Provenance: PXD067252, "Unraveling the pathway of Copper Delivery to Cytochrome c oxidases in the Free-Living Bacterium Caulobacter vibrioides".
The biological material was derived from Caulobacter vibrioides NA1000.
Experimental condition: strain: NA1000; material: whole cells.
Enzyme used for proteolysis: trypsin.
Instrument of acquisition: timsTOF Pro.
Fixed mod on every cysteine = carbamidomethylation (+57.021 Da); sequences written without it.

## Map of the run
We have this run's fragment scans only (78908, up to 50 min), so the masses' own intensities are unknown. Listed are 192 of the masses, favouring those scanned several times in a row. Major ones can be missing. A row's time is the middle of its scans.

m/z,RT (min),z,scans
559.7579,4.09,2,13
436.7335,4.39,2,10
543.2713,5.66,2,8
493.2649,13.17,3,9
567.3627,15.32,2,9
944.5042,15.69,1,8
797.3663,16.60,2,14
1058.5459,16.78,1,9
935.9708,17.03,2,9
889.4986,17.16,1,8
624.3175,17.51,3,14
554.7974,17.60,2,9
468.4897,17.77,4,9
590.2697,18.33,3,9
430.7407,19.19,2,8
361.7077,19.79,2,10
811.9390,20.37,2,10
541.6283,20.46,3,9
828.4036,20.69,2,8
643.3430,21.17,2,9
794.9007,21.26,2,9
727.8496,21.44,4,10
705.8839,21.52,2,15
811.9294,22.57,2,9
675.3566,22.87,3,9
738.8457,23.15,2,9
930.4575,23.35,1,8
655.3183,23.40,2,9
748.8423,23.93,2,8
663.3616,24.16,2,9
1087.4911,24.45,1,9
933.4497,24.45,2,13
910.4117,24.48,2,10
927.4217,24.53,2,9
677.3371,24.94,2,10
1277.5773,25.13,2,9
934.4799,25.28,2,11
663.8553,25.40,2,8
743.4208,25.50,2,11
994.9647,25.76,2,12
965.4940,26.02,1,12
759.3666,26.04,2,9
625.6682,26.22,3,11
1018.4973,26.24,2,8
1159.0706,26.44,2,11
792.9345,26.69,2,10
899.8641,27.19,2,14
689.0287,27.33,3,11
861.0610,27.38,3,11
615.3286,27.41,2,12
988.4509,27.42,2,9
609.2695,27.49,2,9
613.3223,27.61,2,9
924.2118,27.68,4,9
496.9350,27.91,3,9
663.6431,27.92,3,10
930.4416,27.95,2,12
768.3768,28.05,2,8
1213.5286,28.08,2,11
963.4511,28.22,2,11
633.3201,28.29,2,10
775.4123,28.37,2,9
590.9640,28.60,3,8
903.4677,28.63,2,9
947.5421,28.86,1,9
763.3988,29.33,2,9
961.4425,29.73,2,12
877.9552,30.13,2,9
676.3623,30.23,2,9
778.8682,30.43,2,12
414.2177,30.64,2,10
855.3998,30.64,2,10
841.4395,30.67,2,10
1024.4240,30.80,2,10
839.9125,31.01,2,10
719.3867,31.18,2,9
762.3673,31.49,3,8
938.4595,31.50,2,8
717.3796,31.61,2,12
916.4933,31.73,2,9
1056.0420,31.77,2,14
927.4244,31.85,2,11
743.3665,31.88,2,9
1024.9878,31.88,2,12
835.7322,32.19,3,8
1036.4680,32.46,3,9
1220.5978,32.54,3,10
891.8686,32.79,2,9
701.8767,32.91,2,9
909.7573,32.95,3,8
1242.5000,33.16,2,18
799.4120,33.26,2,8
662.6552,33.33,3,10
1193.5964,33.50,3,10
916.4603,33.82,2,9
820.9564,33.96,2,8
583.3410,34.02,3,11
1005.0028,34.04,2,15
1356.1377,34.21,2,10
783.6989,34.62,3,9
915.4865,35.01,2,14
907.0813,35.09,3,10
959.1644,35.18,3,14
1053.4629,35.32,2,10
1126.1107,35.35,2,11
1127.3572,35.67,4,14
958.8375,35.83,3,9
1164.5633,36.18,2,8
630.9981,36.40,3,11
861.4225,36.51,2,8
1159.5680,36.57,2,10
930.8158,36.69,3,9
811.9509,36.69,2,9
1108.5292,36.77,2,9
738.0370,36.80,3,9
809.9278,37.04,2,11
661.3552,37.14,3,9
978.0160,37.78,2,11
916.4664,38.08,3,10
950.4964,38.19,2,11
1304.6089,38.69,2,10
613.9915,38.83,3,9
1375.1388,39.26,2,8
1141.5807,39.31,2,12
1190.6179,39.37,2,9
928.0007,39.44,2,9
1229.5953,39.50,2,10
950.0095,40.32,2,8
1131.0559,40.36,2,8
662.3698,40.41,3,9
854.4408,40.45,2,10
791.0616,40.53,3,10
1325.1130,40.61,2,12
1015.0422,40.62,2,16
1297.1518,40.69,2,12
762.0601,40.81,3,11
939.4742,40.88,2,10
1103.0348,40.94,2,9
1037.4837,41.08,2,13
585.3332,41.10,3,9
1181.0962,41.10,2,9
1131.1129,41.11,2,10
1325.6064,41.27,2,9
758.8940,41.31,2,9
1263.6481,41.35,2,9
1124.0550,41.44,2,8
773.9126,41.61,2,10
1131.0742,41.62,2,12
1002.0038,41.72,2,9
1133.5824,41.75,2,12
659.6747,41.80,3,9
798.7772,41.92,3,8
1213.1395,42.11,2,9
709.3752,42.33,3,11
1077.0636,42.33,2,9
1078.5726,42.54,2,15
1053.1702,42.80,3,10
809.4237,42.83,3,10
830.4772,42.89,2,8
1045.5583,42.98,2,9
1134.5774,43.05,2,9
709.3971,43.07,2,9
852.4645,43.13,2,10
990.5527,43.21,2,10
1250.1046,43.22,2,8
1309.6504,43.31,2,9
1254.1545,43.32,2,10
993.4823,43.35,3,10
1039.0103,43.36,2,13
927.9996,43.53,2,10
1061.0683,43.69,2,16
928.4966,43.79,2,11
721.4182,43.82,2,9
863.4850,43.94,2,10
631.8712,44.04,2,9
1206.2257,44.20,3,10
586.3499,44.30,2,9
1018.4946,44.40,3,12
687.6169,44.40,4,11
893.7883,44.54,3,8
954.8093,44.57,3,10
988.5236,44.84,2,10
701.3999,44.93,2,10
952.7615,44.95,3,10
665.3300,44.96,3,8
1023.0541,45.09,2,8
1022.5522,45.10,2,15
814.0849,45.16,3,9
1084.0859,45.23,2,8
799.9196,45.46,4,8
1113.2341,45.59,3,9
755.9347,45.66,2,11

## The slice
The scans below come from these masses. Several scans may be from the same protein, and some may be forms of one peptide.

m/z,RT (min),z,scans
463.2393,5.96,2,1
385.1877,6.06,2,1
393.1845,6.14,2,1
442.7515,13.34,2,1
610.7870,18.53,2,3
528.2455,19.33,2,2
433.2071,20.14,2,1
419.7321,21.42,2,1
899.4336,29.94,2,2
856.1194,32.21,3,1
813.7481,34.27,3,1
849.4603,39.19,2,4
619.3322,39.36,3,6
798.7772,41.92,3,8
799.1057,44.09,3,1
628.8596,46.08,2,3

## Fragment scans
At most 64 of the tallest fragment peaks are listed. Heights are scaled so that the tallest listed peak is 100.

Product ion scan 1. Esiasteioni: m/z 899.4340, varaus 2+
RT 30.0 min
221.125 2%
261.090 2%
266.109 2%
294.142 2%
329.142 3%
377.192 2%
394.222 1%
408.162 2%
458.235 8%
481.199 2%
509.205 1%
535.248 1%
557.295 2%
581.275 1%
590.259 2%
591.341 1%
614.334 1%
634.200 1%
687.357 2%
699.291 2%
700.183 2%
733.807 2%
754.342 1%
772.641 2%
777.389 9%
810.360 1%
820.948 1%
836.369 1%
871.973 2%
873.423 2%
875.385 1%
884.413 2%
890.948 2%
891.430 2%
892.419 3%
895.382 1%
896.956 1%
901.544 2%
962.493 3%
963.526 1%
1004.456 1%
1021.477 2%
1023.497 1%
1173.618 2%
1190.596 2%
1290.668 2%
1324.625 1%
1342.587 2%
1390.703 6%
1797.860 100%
Candidates, best first:
* MEFTVNNGKGYVPADR, 0.99
Peak annotations: {"261.090": "b(2)", "408.162": "b(3)", "458.235": "y(4)", "509.205": "b(4)", "557.295": "y(5)", "590.259": "b(5)-H2O", "777.389": "y(7)", "836.369": "b(7)", "962.493": "y(9)", "1004.456": "b(9)-NH3", "1021.477": "b(9)", "1190.596": "y(11)", "1390.703": "y(13)", "1797.860": "precursor"}

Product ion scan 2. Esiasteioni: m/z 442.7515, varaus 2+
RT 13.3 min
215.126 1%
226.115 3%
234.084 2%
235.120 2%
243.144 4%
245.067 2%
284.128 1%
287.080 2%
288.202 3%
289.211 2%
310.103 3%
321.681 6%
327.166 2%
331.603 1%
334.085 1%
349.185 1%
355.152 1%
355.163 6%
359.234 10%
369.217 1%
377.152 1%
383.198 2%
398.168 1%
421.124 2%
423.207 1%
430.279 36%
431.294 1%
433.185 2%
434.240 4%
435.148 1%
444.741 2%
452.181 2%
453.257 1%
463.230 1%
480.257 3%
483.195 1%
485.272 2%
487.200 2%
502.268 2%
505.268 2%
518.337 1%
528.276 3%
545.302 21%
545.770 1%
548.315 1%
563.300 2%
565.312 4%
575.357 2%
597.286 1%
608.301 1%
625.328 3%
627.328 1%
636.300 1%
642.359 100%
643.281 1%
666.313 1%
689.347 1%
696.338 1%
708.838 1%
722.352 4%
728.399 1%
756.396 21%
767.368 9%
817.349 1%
Candidates, best first:
* KNPDAALR, 0.99
Peak annotations: {"226.115": "b(2)-NH3", "243.144": "b(2)", "288.202": "y(2)", "321.681": "y(6)^2+", "355.163": "internal PDAA", "359.234": "y(3)", "398.168": "internal NPDA", "430.279": "y(4)", "434.240": "precursor-NH3^2+", "528.276": "y(5)-NH3", "545.302": "y(5)", "625.328": "y(6)-NH3", "642.359": "y(6)", "756.396": "y(7)"}

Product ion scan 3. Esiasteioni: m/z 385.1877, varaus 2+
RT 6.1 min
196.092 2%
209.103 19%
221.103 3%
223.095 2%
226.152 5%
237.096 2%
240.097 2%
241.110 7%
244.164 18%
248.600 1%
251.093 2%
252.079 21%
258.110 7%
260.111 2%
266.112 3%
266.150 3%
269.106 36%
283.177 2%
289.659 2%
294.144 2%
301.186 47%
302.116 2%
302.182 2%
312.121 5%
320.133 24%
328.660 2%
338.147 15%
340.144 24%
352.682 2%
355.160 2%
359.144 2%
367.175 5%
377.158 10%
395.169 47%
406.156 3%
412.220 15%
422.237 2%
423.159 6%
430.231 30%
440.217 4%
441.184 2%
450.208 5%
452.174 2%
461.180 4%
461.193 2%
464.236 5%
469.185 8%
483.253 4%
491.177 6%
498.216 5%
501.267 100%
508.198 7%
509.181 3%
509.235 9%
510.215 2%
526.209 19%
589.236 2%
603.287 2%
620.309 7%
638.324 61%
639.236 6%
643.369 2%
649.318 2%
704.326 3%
Candidates, best first:
* MHAEGPK, 0.99
Peak annotations: {"209.103": "internal HA", "226.152": "y(2)-H2O", "240.097": "internal AEG-H2O", "241.110": "a(2)", "244.164": "y(2)", "251.093": "b(2)-H2O", "258.110": "internal AEG", "269.106": "b(2)", "283.177": "y(3)-H2O", "301.186": "y(3)", "320.133": "internal HAE-H2O", "338.147": "internal HAE", "340.144": "b(3)", "355.160": "internal AEGP", "395.169": "internal HAEG", "412.220": "y(4)-H2O", "430.231": "y(4)", "469.185": "b(4)", "483.253": "y(5)-H2O", "498.216": "a(5)", "501.267": "y(5)", "508.198": "b(5)-H2O", "526.209": "b(5)", "620.309": "y(6)-H2O", "638.324": "y(6)"}

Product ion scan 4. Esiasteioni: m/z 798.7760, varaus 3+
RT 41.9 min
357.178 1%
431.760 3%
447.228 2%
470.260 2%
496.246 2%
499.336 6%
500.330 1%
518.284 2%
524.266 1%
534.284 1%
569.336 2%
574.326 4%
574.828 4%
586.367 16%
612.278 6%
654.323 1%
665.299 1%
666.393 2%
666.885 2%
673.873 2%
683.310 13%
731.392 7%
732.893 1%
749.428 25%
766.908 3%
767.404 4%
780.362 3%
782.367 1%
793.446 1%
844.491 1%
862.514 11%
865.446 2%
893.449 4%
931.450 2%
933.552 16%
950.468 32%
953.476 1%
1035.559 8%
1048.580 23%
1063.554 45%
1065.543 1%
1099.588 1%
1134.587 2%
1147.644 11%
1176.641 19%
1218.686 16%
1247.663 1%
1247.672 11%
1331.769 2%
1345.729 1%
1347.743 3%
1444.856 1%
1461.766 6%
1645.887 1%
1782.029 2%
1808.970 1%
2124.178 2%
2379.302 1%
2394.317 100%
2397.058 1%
Candidates, best first:
* NRPEDAPIGLIAVDALYSPVKR, 0.98
Peak annotations: {"357.178": "internal AVDA", "431.760": "y(7)^2+", "447.228": "b(8)^2+", "499.336": "y(4)", "569.336": "y(5)-NH3", "574.326": "y(10)^2+", "574.828": "y(10)^2+ iso1", "586.367": "y(5)", "612.278": "b(5)", "665.299": "b(6)-H2O", "666.393": "y(12)^2+", "673.873": "b(13)^2+", "683.310": "b(6)", "731.392": "b(14)^2+", "749.428": "y(6)", "766.908": "b(15)^2+", "767.404": "b(15)^2+ iso1", "780.362": "b(7)", "844.491": "y(7)-H2O", "862.514": "y(7)", "893.449": "b(8)", "933.552": "y(8)", "950.468": "b(9)", "1035.559": "a(10)", "1048.580": "y(9)", "1063.554": "b(10)", "1147.644": "y(10)", "1176.641": "b(11)", "1218.686": "y(11)", "1247.672": "b(12)", "1331.769": "y(12)", "1444.856": "y(13)", "1461.766": "b(14)", "1645.887": "b(16)", "1808.970": "b(17)", "2124.178": "y(20)", "2394.317": "precursor"}

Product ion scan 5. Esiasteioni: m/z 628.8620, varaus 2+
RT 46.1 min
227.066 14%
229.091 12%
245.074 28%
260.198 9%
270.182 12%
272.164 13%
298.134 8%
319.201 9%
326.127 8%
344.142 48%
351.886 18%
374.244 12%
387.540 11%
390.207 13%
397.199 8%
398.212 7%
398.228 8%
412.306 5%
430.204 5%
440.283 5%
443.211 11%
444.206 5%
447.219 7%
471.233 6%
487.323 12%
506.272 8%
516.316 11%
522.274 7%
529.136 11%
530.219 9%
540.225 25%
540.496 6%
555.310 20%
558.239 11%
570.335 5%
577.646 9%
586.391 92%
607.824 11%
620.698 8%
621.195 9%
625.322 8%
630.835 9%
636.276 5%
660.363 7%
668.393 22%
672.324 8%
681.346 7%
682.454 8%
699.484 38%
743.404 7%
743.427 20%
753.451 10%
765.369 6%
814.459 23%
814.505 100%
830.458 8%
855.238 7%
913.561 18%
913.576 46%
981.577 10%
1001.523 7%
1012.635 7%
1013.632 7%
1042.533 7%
Candidates, best first:
* EDVVDIVLNIK, 0.99
Peak annotations: {"227.066": "b(2)-H2O", "245.074": "b(2)", "260.198": "y(2)", "344.142": "b(3)", "374.244": "y(3)", "440.283": "internal IVLN", "443.211": "b(4)", "487.323": "y(4)", "540.225": "b(5)-H2O", "558.239": "b(5)", "586.391": "y(5)", "682.454": "y(6)-NH3", "699.484": "y(6)", "814.505": "y(7)", "913.576": "y(8)", "1012.635": "y(9)", "1013.632": "y(9) iso1"}

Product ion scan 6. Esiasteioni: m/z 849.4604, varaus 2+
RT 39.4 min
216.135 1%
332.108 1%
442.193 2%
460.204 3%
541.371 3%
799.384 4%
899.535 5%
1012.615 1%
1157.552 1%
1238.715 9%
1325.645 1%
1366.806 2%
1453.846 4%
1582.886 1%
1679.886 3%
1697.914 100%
Candidates, best first:
* DESKPELPFNPALLK, 0.99
Peak annotations: {"332.108": "b(3)", "442.193": "b(4)-H2O", "460.204": "b(4)", "541.371": "y(5)", "799.384": "b(7)", "899.535": "y(8)", "1012.615": "y(9)", "1157.552": "b(10)", "1238.715": "y(11)", "1325.645": "b(12)", "1366.806": "y(12)", "1453.846": "y(13)", "1582.886": "y(14)", "1697.914": "precursor"}

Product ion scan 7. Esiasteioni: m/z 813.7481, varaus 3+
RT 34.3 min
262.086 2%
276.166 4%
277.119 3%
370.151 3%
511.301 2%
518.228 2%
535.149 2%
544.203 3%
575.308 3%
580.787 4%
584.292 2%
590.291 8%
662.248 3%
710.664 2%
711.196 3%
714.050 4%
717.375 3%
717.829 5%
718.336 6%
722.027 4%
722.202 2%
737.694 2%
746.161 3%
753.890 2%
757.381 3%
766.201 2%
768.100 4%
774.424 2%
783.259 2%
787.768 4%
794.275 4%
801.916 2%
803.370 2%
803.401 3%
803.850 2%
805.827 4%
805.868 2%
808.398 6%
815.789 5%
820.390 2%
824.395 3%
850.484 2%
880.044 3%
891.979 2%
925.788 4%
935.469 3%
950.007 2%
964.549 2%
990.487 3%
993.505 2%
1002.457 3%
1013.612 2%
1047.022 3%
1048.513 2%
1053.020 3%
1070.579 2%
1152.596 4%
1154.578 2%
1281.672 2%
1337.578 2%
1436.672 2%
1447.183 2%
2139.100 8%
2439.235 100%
Candidates, best first:
* NWNELIRPEKPQ(+0.98)IETGADATR, 0.75
Peak annotations: {"276.166": "y(2)", "590.291": "y(6)", "753.890": "b(12)^2+", "757.381": "y(14)^2+", "801.916": "b(13)-NH3^2+", "820.390": "y(8)", "891.979": "y(16)^2+", "1047.022": "b(18)^2+", "1152.596": "b(9)", "1154.578": "y(20)-NH3^2+", "2139.100": "y(19)", "2439.235": "precursor"}

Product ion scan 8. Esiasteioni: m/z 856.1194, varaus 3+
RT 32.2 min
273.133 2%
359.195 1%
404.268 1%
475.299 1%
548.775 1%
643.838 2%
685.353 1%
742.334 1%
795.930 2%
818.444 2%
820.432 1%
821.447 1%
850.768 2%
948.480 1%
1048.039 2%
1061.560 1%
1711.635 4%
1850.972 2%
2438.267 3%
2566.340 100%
Candidates, best first:
* NWNELIRPEKPQIETGADATRK, 0.60
Peak annotations: {"273.133": "a(2)", "404.268": "y(3)", "475.299": "y(4)", "643.838": "y(12)^2+", "948.480": "y(9)", "1061.560": "y(10)", "2566.340": "precursor"}

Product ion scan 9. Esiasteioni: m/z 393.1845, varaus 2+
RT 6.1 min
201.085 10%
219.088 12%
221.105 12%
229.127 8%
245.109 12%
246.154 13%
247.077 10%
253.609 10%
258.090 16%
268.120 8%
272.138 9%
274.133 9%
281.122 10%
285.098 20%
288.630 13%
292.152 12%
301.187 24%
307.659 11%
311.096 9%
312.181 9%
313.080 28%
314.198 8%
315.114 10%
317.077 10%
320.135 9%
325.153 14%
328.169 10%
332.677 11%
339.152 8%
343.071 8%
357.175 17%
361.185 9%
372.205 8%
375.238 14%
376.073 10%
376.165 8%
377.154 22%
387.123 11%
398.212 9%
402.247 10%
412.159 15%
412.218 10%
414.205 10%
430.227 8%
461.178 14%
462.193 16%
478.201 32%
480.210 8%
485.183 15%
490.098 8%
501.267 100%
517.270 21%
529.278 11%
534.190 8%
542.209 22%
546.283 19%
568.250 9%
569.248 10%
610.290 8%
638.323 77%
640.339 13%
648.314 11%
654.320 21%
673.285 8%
Against scan 3, this peptide measures about 15.99 Da heavier. Shared peaks include that scan's y(3), y(4), y(5) and y(6). Moved by the same mass: scan 3's b(2) to 285.098, b(4) to 485.183, b(5) to 542.209.
Candidates, best first:
* M(+15.99)HAEGPK, 0.99
Peak annotations: {"221.105": "b(2)-CH4SO", "285.098": "b(2)", "301.187": "y(3)", "320.135": "b(6)^2+", "361.185": "precursor-CH4SO^2+", "412.218": "y(4)-H2O", "430.227": "y(4)", "485.183": "b(4)", "501.267": "y(5)", "542.209": "b(5)", "638.323": "y(6)"}

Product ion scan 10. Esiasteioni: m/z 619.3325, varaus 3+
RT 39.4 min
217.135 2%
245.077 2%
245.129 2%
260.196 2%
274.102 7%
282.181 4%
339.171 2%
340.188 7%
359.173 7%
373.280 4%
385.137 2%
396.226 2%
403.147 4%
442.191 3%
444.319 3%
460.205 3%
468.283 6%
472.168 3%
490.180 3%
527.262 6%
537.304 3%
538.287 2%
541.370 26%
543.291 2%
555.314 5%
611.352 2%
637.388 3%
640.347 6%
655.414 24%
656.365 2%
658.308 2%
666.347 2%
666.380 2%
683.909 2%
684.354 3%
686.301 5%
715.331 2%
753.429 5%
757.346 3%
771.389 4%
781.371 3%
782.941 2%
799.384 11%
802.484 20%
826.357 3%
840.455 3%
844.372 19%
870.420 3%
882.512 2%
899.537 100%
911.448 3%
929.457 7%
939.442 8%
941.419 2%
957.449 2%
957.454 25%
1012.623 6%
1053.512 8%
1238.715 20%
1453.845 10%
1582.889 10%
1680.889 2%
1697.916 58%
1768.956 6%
Relative to scan 6, this peptide measures about 158.07 Da heavier. The peaks in common include scan 6's y(5), y(8), y(9), y(11), y(13) and y(14). Moved by the same mass: that scan's b(3) to 490.180 (b(5) here), b(7) to 957.454 (b(9) here).
Candidates, best first:
* SADESKPELPFNPALLK, 0.99
Peak annotations: {"217.135": "internal PF-CO", "245.077": "internal DE", "245.129": "internal PF", "260.196": "y(2)", "274.102": "b(3)", "282.181": "internal PAL", "340.188": "internal PEL", "359.173": "internal PFN", "373.280": "y(3)", "385.137": "b(4)-H2O", "396.226": "internal NPAL", "403.147": "b(4)", "444.319": "y(4)", "460.205": "internal DESK", "468.283": "internal KPEL", "472.168": "b(5)-H2O", "490.180": "b(5)", "527.262": "internal PFNPA", "541.370": "y(5)", "611.352": "y(11)-NH3^2+", "640.347": "internal PFNPAL", "655.414": "y(6)", "658.308": "b(12)^2+", "683.909": "y(12)^2+", "715.331": "b(7)", "782.941": "y(14)-H2O^2+", "802.484": "y(7)", "826.357": "b(8)-H2O", "840.455": "y(15)-H2O^2+", "844.372": "b(8)", "882.512": "y(8)-NH3", "899.537": "y(8)", "929.457": "a(9)", "939.442": "b(9)-H2O", "957.454": "b(9)", "1012.623": "y(9)", "1238.715": "y(11)", "1453.845": "y(13)", "1582.889": "y(14)", "1680.889": "y(15)-NH3", "1697.916": "y(15)", "1768.956": "y(16)"}

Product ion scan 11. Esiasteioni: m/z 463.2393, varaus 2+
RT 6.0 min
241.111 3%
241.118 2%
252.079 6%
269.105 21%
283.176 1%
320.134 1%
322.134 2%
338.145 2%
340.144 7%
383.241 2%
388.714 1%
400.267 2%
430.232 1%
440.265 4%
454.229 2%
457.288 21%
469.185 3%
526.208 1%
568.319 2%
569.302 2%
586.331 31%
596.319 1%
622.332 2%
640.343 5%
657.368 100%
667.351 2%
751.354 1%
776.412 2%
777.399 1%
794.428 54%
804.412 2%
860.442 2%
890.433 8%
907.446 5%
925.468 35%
Compared with scan 3, the neutral mass is about 156.10 Da heavier. Shared peaks include that scan's b(2), b(3), b(4) and b(5). Moved by the same mass: scan 3's y(2) to 400.267 (y(3) here), y(3) to 457.288 (y(4) here), y(4) to 586.331 (y(5) here), y(5) to 657.368 (y(6) here), y(6) to 794.428 (y(7) here).
Candidates, best first:
* MHAEGPKR, 0.99
Peak annotations: {"241.111": "a(2)", "269.105": "b(2)", "283.176": "internal GPK", "320.134": "internal HAE-H2O", "322.134": "b(3)-H2O", "338.145": "internal HAE", "340.144": "b(3)", "383.241": "y(3)-NH3", "388.714": "y(7)-H2O^2+", "400.267": "y(3)", "440.265": "y(4)-NH3", "454.229": "precursor-H2O^2+", "457.288": "y(4)", "469.185": "b(4)", "526.208": "b(5)", "568.319": "y(5)-H2O", "569.302": "y(5)-NH3", "586.331": "y(5)", "640.343": "y(6)-NH3", "657.368": "y(6)", "751.354": "b(7)", "776.412": "y(7)-H2O", "777.399": "y(7)-NH3", "794.428": "y(7)", "925.468": "precursor"}

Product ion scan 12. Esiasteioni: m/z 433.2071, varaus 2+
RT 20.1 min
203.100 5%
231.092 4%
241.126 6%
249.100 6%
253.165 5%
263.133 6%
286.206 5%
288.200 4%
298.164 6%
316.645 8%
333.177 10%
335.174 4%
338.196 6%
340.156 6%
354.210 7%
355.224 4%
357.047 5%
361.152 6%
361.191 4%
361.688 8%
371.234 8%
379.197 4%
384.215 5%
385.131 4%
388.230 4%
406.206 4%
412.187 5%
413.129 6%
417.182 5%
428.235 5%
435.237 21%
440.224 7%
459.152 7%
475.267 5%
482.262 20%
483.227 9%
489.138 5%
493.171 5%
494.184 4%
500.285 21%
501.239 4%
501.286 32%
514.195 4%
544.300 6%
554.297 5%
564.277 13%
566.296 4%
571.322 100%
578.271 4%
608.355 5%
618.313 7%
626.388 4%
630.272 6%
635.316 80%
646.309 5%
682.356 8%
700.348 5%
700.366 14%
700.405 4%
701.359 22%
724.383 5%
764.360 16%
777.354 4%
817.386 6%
Candidates, best first:
* TEAEM(+15.99)LR, 0.99
Peak annotations: {"203.100": "a(2)", "288.200": "y(2)", "435.237": "y(3)", "564.277": "y(4)", "571.322": "y(5)-CH4SO", "635.316": "y(5)", "764.360": "y(6)"}

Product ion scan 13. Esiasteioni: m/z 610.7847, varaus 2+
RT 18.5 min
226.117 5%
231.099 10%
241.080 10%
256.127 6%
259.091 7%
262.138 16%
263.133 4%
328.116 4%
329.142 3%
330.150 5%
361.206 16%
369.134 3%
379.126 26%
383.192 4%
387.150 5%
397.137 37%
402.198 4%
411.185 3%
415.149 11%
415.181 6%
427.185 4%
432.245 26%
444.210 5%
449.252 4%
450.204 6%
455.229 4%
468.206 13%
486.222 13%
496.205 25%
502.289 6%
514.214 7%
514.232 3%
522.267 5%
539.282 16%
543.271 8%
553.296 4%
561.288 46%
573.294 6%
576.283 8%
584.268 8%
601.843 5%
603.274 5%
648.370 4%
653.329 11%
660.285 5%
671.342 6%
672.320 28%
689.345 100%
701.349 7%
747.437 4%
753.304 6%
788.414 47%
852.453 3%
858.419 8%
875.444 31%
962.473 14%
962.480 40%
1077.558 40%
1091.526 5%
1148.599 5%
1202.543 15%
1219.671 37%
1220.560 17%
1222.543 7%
Candidates, best first:
* EESSVQEAVDK, 0.99
Peak annotations: {"231.099": "a(2)", "241.080": "b(2)-H2O", "259.091": "b(2)", "262.138": "y(2)", "328.116": "b(3)-H2O", "329.142": "internal QEA", "361.206": "y(3)", "402.198": "internal SSVQ", "415.149": "b(4)-H2O", "415.181": "internal EAVD", "432.245": "y(4)", "444.210": "internal SVQE", "514.214": "b(5)-H2O", "543.271": "y(5)-H2O", "561.288": "y(5)", "660.285": "b(6)", "671.342": "y(6)-H2O", "672.320": "y(6)-NH3", "689.345": "y(6)", "788.414": "y(7)", "858.419": "y(8)-NH3", "875.444": "y(8)", "962.480": "y(9)", "1091.526": "y(10)", "1220.560": "precursor"}

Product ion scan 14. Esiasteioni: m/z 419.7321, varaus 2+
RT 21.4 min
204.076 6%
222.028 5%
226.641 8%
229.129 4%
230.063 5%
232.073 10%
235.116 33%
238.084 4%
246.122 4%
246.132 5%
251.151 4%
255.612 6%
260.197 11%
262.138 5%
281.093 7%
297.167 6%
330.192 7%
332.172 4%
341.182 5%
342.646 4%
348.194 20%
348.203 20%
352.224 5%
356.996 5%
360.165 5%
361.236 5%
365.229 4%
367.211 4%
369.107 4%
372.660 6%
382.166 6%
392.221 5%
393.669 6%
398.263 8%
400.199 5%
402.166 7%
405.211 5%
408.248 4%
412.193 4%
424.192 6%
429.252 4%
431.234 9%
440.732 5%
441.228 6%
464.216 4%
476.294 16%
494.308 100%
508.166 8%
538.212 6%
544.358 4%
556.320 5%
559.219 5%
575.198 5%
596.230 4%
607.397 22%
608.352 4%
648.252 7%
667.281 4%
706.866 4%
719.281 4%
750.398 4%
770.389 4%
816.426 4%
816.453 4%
Candidates, best first:
* ACIPHLK, 0.90
Peak annotations: {"204.076": "a(2)", "232.073": "b(2)", "260.197": "y(2)", "348.203": "internal IPH", "476.294": "y(4)-H2O", "494.308": "y(4)", "607.397": "y(5)", "750.398": "y(6)-NH3"}

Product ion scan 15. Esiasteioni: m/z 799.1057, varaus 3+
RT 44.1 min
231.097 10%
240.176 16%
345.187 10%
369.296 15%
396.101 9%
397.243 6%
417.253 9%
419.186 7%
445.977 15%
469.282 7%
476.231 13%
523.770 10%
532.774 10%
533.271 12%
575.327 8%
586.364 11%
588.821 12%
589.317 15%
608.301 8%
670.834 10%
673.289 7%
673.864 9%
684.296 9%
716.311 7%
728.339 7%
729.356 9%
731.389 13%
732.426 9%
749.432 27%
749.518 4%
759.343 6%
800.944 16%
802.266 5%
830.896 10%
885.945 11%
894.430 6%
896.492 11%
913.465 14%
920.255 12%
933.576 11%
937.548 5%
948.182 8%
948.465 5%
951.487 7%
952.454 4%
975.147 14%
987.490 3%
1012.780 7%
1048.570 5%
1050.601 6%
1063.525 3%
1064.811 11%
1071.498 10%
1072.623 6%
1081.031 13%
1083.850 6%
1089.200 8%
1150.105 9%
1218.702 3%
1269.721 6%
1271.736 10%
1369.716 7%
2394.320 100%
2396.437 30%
Against scan 4, this peptide measures about 0.99 Da heavier. The peaks in common include scan 4's y(5), y(6), y(9) and y(11). Moved by the same mass: that scan's b(6) to 684.296, b(8) to 894.430.
Candidates, best first:
* N(+0.98)RPEDAPIGLIAVDALYSPVKR, 0.85
Peak annotations: {"476.231": "b(9)^2+", "523.770": "b(10)-H2O^2+", "532.774": "b(10)^2+", "533.271": "b(10)^2+ iso1", "586.364": "y(5)", "589.317": "b(11)^2+", "684.296": "b(6)", "749.432": "y(6)", "894.430": "b(8)", "1048.570": "y(9)", "1218.702": "y(11)"}

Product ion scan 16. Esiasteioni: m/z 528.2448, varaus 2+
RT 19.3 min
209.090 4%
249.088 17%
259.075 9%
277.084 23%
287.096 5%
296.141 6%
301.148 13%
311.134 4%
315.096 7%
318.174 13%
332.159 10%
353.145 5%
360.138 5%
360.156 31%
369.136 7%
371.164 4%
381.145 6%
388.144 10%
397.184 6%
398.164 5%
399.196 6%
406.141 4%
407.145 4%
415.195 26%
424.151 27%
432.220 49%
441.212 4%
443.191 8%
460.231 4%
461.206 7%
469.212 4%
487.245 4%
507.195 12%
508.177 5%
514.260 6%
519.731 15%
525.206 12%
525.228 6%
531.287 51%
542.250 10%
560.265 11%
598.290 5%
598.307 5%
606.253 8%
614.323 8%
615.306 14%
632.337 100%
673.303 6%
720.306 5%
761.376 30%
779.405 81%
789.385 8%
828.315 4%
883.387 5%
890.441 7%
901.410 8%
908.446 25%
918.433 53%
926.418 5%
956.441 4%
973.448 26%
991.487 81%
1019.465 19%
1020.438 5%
Candidates, best first:
* M(+15.99)EFTVNNGK, 0.99
Peak annotations: {"249.088": "a(2)", "259.075": "b(2)-H2O", "277.084": "b(2)", "301.148": "y(3)-NH3", "318.174": "y(3)", "360.156": "b(3)-CH4SO", "406.141": "b(3)-H2O", "415.195": "y(4)-NH3", "424.151": "b(3)", "432.220": "y(4)", "461.206": "b(4)-CH4SO", "507.195": "b(4)-H2O", "514.260": "y(5)-NH3", "519.731": "precursor-NH3^2+", "525.206": "b(4)", "531.287": "y(5)", "606.253": "b(5)-H2O", "614.323": "y(6)-H2O", "615.306": "y(6)-NH3", "632.337": "y(6)", "720.306": "b(6)-H2O", "779.405": "y(7)", "890.441": "y(8)-H2O", "908.446": "y(8)"}

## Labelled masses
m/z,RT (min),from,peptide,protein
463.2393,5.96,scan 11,MHAEGPKR,rpoA
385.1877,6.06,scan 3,MHAEGPK,rpoA
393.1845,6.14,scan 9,M(+15.99)HAEGPK,rpoA
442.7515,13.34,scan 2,KNPDAALR,Glycosyltransferase (A0A0H3C787)
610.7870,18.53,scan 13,EESSVQEAVDK,Short chain dehydrogenase (A0A0H3C4I2)
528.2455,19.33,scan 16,M(+15.99)EFTVNNGK,rpoA
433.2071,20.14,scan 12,TEAEM(+15.99)LR,rpoA
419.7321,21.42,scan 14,ACIPHLK,Short chain dehydrogenase (A0A0H3C4I2)
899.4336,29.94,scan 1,MEFTVNNGKGYVPADR,rpoA
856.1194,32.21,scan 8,NWNELIRPEKPQIETGADATRK (uncertain),"rpoA, if the peptide is right"
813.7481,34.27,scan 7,NWNELIRPEKPQ(+0.98)IETGADATR (uncertain),"rpoA, if the peptide is right"
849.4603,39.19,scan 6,DESKPELPFNPALLK,rpoA
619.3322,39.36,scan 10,SADESKPELPFNPALLK,rpoA
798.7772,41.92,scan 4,NRPEDAPIGLIAVDALYSPVKR,rpoA
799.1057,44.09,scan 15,N(+0.98)RPEDAPIGLIAVDALYSPVKR,rpoA
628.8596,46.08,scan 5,EDVVDIVLNIK,rpoA

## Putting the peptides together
- Scans 1, 3, 4, 5, 6, 9, 10, 11, 12, 15 and 16: 9 peptides of DNA-directed RNA polymerase subunit alpha (rpoA, B8H4F8). These scans cover residues 79-89, 95-102, 144-181, 240-256 and 286-292 of its 338 residues. Scans 7 and 8 may belong here too.
- Scans 13 and 14: 2 peptides of Short chain dehydrogenase (CCNA_00405, A0A0H3C4I2). These scans cover residues 72-82 and 130-136 of its 285 residues.